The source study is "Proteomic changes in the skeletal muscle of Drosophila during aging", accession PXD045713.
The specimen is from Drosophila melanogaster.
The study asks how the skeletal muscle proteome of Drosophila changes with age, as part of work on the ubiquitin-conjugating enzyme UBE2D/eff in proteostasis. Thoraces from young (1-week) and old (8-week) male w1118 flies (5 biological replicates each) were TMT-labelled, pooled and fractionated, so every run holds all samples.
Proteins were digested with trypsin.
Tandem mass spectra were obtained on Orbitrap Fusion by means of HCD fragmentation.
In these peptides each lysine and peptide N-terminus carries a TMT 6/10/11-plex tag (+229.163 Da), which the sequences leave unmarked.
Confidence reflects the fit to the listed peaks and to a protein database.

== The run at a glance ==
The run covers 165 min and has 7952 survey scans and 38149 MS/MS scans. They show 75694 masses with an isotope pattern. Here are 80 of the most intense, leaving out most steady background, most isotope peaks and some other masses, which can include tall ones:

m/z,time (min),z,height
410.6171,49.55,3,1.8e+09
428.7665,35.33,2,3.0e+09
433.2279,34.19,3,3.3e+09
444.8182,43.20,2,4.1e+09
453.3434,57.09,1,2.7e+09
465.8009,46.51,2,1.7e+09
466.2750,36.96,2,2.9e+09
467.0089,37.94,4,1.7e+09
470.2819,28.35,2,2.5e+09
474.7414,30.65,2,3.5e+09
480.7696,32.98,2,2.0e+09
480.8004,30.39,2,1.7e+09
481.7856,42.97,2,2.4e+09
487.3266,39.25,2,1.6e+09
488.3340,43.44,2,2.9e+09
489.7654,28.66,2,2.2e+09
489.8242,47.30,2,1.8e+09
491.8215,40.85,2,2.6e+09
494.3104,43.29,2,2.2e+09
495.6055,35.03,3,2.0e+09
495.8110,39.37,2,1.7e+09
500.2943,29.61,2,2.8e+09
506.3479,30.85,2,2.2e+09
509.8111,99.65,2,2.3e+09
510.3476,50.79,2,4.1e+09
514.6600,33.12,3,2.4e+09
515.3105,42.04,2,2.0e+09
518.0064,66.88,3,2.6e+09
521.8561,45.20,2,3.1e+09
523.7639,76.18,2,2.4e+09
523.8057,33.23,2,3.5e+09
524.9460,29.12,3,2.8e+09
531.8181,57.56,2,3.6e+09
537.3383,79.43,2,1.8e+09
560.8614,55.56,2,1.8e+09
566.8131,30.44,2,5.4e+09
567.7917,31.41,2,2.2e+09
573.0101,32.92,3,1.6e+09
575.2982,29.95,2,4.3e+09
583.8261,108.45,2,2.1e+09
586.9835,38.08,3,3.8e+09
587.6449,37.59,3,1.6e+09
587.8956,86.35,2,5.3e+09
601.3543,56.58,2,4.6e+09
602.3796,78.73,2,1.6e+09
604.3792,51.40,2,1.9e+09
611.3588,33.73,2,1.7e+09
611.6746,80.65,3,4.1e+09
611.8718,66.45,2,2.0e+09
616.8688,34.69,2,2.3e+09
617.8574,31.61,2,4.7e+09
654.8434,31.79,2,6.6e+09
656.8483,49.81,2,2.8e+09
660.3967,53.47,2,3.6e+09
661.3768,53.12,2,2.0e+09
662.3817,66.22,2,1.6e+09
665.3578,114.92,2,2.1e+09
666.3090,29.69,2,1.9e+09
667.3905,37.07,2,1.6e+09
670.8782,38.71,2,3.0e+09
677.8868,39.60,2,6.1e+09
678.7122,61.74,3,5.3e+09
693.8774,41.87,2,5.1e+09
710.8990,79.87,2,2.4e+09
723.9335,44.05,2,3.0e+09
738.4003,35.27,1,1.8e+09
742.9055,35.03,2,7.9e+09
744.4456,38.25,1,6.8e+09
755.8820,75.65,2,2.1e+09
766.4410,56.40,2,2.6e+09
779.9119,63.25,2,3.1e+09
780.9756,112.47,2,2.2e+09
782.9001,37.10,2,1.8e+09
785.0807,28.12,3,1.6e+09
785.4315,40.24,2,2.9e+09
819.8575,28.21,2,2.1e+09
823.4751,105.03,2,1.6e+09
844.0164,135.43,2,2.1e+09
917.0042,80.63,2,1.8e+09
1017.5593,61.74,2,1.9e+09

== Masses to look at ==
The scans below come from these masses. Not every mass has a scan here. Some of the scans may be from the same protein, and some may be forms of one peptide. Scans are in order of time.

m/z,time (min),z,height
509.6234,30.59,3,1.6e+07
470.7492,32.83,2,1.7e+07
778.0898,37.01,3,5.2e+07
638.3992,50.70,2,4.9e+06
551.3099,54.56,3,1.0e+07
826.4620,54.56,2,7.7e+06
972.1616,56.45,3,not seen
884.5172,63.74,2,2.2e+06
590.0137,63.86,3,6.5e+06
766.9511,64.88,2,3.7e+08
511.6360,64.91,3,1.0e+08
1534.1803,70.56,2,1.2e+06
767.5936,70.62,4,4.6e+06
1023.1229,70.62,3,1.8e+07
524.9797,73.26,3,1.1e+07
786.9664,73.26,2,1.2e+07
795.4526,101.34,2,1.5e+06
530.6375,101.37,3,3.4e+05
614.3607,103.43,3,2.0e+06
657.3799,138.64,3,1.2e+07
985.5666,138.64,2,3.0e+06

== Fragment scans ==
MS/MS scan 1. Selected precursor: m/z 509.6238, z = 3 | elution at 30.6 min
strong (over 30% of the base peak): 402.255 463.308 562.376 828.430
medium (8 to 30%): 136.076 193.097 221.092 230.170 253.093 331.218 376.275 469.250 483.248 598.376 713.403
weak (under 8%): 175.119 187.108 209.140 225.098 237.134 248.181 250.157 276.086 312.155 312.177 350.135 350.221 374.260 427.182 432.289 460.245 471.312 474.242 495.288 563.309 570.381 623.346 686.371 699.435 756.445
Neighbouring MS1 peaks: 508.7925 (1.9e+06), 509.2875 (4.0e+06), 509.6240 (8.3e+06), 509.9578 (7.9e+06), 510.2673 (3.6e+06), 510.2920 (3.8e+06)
Peak annotations:
187.108: int. VS
209.140: int. HV-CO
225.098: int. DH-CO
230.170: tag ion
237.134: int. HV
253.093: int. DH
312.155: int. PVD
331.218: b1
350.221: y4(2+)
374.260: a2
376.275: y1
402.255: b2
427.182: int. PVDD
463.308: y2
471.312: a3
474.242: b7-H2O(2+)
483.248: b7(2+)
562.376: y3
563.309: y8(2+)
570.381: a4
598.376: b4
699.435: y4
713.403: b5
828.430: b6
Proposed peptide: TAPVDDHVSK, 0.99

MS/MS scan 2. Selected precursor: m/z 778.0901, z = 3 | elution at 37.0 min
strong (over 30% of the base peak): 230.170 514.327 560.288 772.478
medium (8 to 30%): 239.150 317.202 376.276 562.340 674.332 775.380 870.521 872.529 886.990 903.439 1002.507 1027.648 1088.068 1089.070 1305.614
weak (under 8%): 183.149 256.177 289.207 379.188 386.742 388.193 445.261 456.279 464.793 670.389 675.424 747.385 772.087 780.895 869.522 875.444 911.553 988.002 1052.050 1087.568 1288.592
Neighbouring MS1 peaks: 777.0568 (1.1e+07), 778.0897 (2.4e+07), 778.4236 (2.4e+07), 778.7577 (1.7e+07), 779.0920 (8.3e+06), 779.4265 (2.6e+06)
Peak annotations:
230.170: tag ion
256.177: int. VR
289.207: a1
317.202: b1
376.276: y1
386.742: y5(2+)
445.261: b2
456.279: y6-NH3(2+)
464.793: y6(2+)
514.327: y7(2+)
560.288: b3
562.340: y3
674.332: b4
675.424: y4
747.385: a5
772.087: p-H2O(3+)
772.478: y5
775.380: b5
780.895: b12(2+)
875.444: a6
886.990: y14(2+)
903.439: b6
911.553: y6-NH3
1002.507: b7
1027.648: y7
1288.592: b10-NH3
1305.614: b10
Proposed peptide: SQDNTQVSTDVRPIGEK, 0.99

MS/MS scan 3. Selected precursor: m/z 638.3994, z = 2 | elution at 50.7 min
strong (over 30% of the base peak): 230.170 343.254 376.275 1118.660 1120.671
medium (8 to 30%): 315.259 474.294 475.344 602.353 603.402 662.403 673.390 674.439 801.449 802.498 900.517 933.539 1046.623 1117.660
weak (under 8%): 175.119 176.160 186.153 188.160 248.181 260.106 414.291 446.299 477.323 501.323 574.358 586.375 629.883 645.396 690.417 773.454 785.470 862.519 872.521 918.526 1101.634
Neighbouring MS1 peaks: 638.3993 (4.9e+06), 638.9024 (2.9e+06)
Peak annotations:
230.170: tag ion
260.106: int. MQ
315.259: a1
343.254: b1
376.275: y1
446.299: a2
474.294: b2
475.344: y2
574.358: a3
586.375: y3-NH3
602.353: b3
603.402: y3
629.883: p-NH3(2+)
645.396: a4
673.390: b4
674.439: y4
773.454: a5
785.470: y5-NH3
801.449: b5
802.498: y5
872.521: a6
900.517: b6
933.539: y6
Proposed peptide: LMQAQVK, 0.95

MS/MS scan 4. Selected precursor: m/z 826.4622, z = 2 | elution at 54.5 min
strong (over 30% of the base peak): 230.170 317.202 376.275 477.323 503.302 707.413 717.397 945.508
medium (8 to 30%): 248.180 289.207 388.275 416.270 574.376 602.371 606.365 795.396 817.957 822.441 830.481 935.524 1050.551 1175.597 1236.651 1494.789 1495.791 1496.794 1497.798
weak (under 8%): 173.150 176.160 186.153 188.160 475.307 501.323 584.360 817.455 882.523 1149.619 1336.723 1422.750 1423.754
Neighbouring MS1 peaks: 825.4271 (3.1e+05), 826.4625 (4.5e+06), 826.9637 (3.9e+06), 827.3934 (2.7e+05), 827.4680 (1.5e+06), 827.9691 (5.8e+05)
Peak annotations:
230.170: tag ion
289.207: a1
317.202: b1
376.275: y1
388.275: a2
416.270: b2
475.307: a3
477.323: y2
503.302: b3
574.376: a4
584.360: b4-H2O
602.371: b4
606.365: y3
707.413: y4
717.397: b5
817.455: p-H2O(2+)
817.957: p-H2O(2+) isotope
822.441: y5
830.481: b6
935.524: y6
945.508: b7
1050.551: y7
1149.619: y8
1175.597: b9
1236.651: y9
Proposed peptide: SVSVDIDTETK, 0.99

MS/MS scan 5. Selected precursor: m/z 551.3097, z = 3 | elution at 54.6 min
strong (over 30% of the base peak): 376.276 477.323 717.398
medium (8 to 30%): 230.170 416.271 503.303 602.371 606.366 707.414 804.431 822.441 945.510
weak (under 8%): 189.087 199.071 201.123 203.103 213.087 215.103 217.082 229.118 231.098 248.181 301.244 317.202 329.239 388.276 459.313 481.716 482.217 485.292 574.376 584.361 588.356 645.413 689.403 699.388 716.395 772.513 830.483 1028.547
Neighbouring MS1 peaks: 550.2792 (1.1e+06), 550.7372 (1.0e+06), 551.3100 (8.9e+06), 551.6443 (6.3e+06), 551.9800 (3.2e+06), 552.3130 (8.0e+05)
The same neutral mass as scan 4, in a different charge state and at about the same time. Recurring here: scan 4's b5, b6, b7, y1, y2, y3, y4 and y5.
Peak annotations:
189.087: int. DT-CO
199.071: int. DT-H2O
201.123: int. DI-CO
203.103: int. TE-CO
213.087: int. TE-H2O
215.103: int. VD
217.082: int. DT
229.118: int. DI
230.170: tag ion
231.098: int. TE
317.202: b1
376.276: y1
388.276: a2
416.271: b2
459.313: y2-H2O
477.323: y2
485.292: b3-H2O
503.303: b3
574.376: a4
584.361: b4-H2O
588.356: y3-H2O
602.371: b4
606.366: y3
689.403: y4-H2O
699.388: b5-H2O
707.414: y4
717.398: b5
804.431: y5-H2O
822.441: y5
830.483: b6
945.510: b7
1028.547: b8-H2O
Proposed peptide: SVSVDIDTETK, 0.99

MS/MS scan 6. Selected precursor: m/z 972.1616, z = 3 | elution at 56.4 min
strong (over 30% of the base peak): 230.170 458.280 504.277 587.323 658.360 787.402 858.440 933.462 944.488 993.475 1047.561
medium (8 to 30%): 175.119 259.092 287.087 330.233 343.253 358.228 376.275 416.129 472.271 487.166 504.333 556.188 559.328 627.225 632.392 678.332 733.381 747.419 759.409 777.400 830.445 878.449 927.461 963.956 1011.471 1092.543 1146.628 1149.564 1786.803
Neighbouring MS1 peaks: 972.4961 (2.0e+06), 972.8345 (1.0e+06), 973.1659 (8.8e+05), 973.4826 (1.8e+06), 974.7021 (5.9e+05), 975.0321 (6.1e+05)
Peak annotations:
230.170: tag ion
376.275: y1
504.333: y2
632.392: y3
678.332: b4
747.419: y4
777.400: b5
878.449: b6
993.475: b7
1047.561: y7
1092.543: b8
1146.628: y8
1149.564: b9
Proposed peptide: MESTVTDVGSTTTTQVSNVDQQK, 0.99

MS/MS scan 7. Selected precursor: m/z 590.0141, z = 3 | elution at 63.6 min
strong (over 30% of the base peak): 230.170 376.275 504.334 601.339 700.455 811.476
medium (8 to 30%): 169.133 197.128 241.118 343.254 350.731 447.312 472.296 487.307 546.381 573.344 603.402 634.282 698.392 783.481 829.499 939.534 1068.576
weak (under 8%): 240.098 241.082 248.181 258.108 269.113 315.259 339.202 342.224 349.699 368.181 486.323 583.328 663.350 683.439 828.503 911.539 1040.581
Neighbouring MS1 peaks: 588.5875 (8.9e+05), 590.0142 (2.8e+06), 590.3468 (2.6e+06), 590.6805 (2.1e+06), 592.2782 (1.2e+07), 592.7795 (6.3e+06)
Peak annotations:
169.133: int. PV-CO
197.128: int. PV
230.170: tag ion
240.098: int. QE-H2O
258.108: int. QE
315.259: a1
339.202: int. PLQ
343.254: b1
350.731: y4(2+)
376.275: y1
472.296: b2
486.323: y2-H2O
487.307: y2-NH3
504.334: y2
573.344: a3
583.328: b3-H2O
601.339: b3
603.402: y3
698.392: b4
700.455: y4
783.481: a5
811.476: b5
829.499: y5
911.539: a6
939.534: b6
1040.581: a7
1068.576: b7
Proposed peptide: LEEPLQEPVQK, 0.99

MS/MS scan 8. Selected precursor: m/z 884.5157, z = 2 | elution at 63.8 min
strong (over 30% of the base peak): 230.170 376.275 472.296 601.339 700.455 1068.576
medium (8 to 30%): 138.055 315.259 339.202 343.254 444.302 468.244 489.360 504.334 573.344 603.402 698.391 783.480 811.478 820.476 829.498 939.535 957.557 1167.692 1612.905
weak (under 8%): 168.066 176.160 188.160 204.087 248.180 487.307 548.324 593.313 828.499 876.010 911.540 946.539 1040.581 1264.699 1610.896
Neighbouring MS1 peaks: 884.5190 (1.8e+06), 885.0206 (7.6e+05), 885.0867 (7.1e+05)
The same neutral mass as scan 7, in a different charge state and at about the same time. The peaks in common include that scan's b5, b6, b7, y1, y2, y3, y4 and y5.
Peak annotations:
230.170: tag ion
315.259: a1
339.202: int. PLQ
343.254: b1
376.275: y1
444.302: a2
468.244: int. EPLQ
472.296: b2
487.307: y2-NH3
504.334: y2
573.344: a3
601.339: b3
603.402: y3
698.391: b4
700.455: y4
783.480: a5
811.478: b5
829.498: y5
876.010: p-NH3(2+)
911.540: a6
939.535: b6
957.557: y6
1040.581: a7
1068.576: b7
1167.692: y8
1264.699: b9
Proposed peptide: LEEPLQEPVQK, 0.99

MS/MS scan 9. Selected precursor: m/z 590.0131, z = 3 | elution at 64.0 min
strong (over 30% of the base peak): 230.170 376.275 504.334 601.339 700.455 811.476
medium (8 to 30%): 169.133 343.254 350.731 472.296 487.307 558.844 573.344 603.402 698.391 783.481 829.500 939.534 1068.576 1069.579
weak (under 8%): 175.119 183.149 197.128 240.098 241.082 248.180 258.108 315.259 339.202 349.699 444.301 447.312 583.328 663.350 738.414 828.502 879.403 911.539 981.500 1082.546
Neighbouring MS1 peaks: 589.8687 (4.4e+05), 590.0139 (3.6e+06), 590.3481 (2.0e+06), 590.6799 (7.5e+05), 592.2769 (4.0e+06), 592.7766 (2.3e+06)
Same neutral mass as scan 8, in a different charge state and at about the same time. The peaks in common include scan 8's b5, b6, b7, y1, y2, y3, y4 and y5.
Peak annotations:
169.133: int. PV-CO
197.128: int. PV
230.170: tag ion
240.098: int. QE-H2O
258.108: int. QE
315.259: a1
339.202: int. PLQ
343.254: b1
350.731: y4(2+)
376.275: y1
444.301: a2
472.296: b2
487.307: y2-NH3
504.334: y2
573.344: a3
583.328: b3-H2O
601.339: b3
603.402: y3
698.391: b4
700.455: y4
783.481: a5
811.476: b5
829.500: y5
911.539: a6
939.534: b6
1068.576: b7
1069.579: b7 isotope
Proposed peptide: LEEPLQEPVQK, 0.99

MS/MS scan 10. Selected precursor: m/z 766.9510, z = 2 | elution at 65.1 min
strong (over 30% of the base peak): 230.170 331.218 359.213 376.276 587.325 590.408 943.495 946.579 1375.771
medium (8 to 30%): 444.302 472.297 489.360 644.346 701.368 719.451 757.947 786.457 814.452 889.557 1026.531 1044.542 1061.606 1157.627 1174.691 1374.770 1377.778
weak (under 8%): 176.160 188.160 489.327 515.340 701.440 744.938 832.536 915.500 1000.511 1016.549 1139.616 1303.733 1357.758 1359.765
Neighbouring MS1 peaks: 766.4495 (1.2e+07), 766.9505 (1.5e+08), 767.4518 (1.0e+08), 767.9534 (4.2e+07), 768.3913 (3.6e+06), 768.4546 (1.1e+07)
Peak annotations:
230.170: tag ion
331.218: a1
359.213: b1
376.276: y1
444.302: a2
472.297: b2
489.360: y2
587.325: b3
590.408: y3
644.346: b4
701.368: b5
701.440: y4-H2O
719.451: y4
757.947: p-H2O(2+)
786.457: a6
814.452: b6
832.536: y5
889.557: y6
915.500: a7
943.495: b7
946.579: y7
1016.549: a8
1026.531: b8-H2O
1044.542: b8
1061.606: y8
1139.616: b9-H2O
1157.627: b9
1174.691: y9
Proposed peptide: EIDGGLETIK, 0.99

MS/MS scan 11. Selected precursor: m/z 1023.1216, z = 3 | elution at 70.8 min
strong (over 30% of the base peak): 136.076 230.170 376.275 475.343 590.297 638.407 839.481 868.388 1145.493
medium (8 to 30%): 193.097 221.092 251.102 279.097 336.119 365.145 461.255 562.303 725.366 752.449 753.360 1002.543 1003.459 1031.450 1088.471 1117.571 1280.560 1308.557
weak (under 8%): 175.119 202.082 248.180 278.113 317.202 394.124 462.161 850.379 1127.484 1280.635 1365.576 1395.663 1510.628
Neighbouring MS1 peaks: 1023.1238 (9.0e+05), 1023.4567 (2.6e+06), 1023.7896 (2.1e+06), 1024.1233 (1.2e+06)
Peak annotations:
136.076: immonium Y
193.097: int. YG-CO
202.082: int. SN
221.092: int. YG
230.170: tag ion
251.102: int. YS
278.113: int. NY
279.097: int. YD
317.202: b1
336.119: int. DYG
365.145: int. YSN
376.275: y1
394.124: int. DYD
461.255: b3
475.343: y2
562.303: a4
590.297: b4
638.407: y3
725.366: a5
752.449: y4
753.360: b5
839.481: y5
850.379: b6-H2O
868.388: b6
1002.543: y6
1003.459: a7
1031.450: b7
1088.471: b8
1117.571: y7
1127.484: b9-H2O
1145.493: b9
1280.560: a10
1280.635: y8
1308.557: b10
1365.576: b11
1395.663: y9
Proposed peptide: SGSEYDYGGYGSGYDYDYSNYVK, 0.99

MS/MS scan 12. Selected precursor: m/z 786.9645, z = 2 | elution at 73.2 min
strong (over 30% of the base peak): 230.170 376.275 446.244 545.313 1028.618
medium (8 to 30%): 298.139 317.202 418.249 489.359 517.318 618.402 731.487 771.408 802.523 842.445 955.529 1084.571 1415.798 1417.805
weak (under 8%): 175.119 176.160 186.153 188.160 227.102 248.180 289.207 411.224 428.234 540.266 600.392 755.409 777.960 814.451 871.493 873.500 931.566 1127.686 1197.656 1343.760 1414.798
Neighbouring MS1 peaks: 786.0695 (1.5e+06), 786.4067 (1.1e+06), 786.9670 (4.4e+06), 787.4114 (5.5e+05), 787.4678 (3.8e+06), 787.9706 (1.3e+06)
Peak annotations:
227.102: int. PE
230.170: tag ion
289.207: a1
298.139: int. PEA
317.202: b1
376.275: y1
411.224: int. PEAI
418.249: a2
428.234: b2-H2O
446.244: b2
489.359: y2
517.318: a3
540.266: int. PEAIE
545.313: b3
600.392: y3-H2O
618.402: y3
731.487: y4
771.408: b5
777.960: p-H2O(2+)
802.523: y5
814.451: a6
842.445: b6
931.566: y6
955.529: b7
1028.618: y7
1084.571: b8
1127.686: y8
1197.656: b9
Proposed peptide: SEVPEAIELK, 0.99

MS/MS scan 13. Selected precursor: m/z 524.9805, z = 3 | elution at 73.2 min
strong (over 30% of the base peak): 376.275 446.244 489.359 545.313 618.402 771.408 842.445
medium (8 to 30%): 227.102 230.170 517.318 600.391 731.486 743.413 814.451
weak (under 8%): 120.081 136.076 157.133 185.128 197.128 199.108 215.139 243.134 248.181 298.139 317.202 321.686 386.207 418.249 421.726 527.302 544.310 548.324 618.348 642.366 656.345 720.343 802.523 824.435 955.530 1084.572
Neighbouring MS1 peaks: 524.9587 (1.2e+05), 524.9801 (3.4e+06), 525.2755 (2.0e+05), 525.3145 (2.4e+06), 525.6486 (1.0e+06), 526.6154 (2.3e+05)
Same neutral mass as scan 12, at another charge and at about the same time. Shared peaks include that scan's b6, b7, b8, y1, y2, y3, y4 and y5.
Peak annotations:
157.133: int. AI-CO
185.128: int. AI
197.128: int. VP
199.108: int. PE-CO
215.139: int. IE-CO
227.102: int. PE
230.170: tag ion
243.134: int. IE
298.139: int. PEA
317.202: b1
376.275: y1
418.249: a2
446.244: b2
489.359: y2
517.318: a3
527.302: b3-H2O
545.313: b3
600.391: y3-H2O
618.402: y3
642.366: b4
731.486: y4
743.413: a5
771.408: b5
802.523: y5
814.451: a6
824.435: b6-H2O
842.445: b6
955.530: b7
1084.572: b8
Proposed peptide: SEVPEAIELK, 0.99

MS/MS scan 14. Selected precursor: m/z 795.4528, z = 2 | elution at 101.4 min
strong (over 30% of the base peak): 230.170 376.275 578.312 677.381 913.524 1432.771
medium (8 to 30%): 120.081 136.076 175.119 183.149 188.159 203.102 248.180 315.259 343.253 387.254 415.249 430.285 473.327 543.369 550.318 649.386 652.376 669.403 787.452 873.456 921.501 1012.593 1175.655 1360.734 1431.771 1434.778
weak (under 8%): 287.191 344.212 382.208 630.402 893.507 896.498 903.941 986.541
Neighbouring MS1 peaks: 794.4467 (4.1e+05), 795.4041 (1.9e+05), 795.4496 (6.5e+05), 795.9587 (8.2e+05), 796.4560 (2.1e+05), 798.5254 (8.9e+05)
Peak annotations:
120.081: immonium F
136.076: immonium Y
175.119: y1
230.170: tag ion
287.191: b1
344.212: b2
382.208: int. PIGN
387.254: a3
415.249: b3
550.318: a4
578.312: b4
649.386: a5
652.376: y6-NH3
669.403: y6
677.381: b5
893.507: a7
896.498: y8-NH3
913.524: y8
921.501: b7
1012.593: y9
1175.655: y10
Proposed peptide: GGAYVPFPIGNIR, 0.99

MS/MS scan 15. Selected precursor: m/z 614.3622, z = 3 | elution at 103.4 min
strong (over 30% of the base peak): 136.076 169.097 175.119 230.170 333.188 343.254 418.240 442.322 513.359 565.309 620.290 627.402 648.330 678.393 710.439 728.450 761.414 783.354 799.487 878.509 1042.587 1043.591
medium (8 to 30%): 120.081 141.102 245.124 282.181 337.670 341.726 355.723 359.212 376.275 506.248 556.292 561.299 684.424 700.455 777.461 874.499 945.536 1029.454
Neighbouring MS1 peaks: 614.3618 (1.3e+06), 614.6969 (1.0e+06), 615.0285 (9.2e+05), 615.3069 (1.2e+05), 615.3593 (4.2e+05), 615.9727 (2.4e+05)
Peak annotations:
141.102: int. AP-CO
169.097: int. AP
175.119: y1
230.170: tag ion
282.181: int. PAL
333.188: y3
343.254: b1
442.322: b2
513.359: b3
561.299: y5
627.402: b4
648.330: y6
700.455: a5
710.439: b5-H2O
728.450: b5
761.414: y7
799.487: b6
874.499: y8
945.536: y9
1042.587: y10
1043.591: y10 isotope
Proposed peptide: LVANTAPALLSLDGTR, 0.99

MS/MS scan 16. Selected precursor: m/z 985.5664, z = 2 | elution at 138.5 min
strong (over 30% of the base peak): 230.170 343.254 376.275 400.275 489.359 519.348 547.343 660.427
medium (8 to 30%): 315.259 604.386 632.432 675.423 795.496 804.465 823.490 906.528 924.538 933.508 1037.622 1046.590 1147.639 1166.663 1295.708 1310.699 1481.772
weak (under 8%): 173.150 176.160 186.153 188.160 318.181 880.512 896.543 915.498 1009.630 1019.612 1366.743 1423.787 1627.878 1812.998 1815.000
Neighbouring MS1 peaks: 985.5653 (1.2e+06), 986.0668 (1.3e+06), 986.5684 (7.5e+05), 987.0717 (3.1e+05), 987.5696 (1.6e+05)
Peak annotations:
230.170: tag ion
315.259: a1
318.181: int. GFL
343.254: b1
376.275: y1
400.275: b2
489.359: y2
519.348: a3
547.343: b3
604.386: y3
632.432: a4
660.427: b4
675.423: y4
795.496: a5
804.465: y5
823.490: b5
896.543: a6
906.528: b6-H2O
915.498: y6-H2O
924.538: b6
933.508: y6
1009.630: a7
1019.612: b7-H2O
1037.622: b7
1046.590: y7
1147.639: y8
1166.663: b8
1295.708: b9
1310.699: y9
1366.743: b10
1423.787: y10
1481.772: b11
1627.878: y12
Proposed peptide: LGFLYTLEEADIK, 0.99

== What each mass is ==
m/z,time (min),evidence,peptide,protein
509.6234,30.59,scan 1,TAPVDDHVSK,Msp300
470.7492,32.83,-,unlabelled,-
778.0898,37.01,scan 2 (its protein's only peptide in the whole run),SQDNTQVSTDVRPIGEK,Mitochondrial import inner membrane translocase subunit Tim21 (Q9VMR0) (rests on one peptide)
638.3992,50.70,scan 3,LMQAQVK,Rilpl
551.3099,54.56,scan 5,SVSVDIDTETK,Msp300
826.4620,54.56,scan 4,SVSVDIDTETK,Msp300
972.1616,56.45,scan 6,MESTVTDVGSTTTTQVSNVDQQK,Msp300
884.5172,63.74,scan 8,LEEPLQEPVQK,Msp300
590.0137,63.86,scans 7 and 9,LEEPLQEPVQK,Msp300
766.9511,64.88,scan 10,EIDGGLETIK,Etfb
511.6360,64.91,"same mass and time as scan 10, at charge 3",EIDGGLETIK,Etfb
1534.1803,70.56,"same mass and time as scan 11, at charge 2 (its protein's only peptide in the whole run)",SGSEYDYGGYGSGYDYDYSNYVK,Hrb27C (rests on one peptide)
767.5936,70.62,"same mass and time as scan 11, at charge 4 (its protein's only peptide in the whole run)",SGSEYDYGGYGSGYDYDYSNYVK,Hrb27C (rests on one peptide)
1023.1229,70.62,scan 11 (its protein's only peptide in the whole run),SGSEYDYGGYGSGYDYDYSNYVK,Hrb27C (rests on one peptide)
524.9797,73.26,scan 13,SEVPEAIELK,Msp300
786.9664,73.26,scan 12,SEVPEAIELK,Msp300
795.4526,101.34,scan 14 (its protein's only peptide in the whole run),GGAYVPFPIGNIR,LD42868p (Q9W4F8) (rests on one peptide)
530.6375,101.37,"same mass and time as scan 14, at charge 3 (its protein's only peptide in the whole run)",GGAYVPFPIGNIR,LD42868p (Q9W4F8) (rests on one peptide)
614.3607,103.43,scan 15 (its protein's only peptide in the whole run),LVANTAPALLSLDGTR,MTPAP (rests on one peptide)
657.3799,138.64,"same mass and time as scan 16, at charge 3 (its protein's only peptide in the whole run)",LGFLYTLEEADIK,Mipp1 (rests on one peptide)
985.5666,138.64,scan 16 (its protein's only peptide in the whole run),LGFLYTLEEADIK,Mipp1 (rests on one peptide)

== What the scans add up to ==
- Scans 1, 4, 5, 6, 7, 8, 9, 12 and 13: 5 peptides of Muscle-specific protein 300 kDa, isoform G (Msp300, M9MRJ4). These scans cover residues 2458-2477, 2749-2782 and 4159-4169 of its 13540 residues.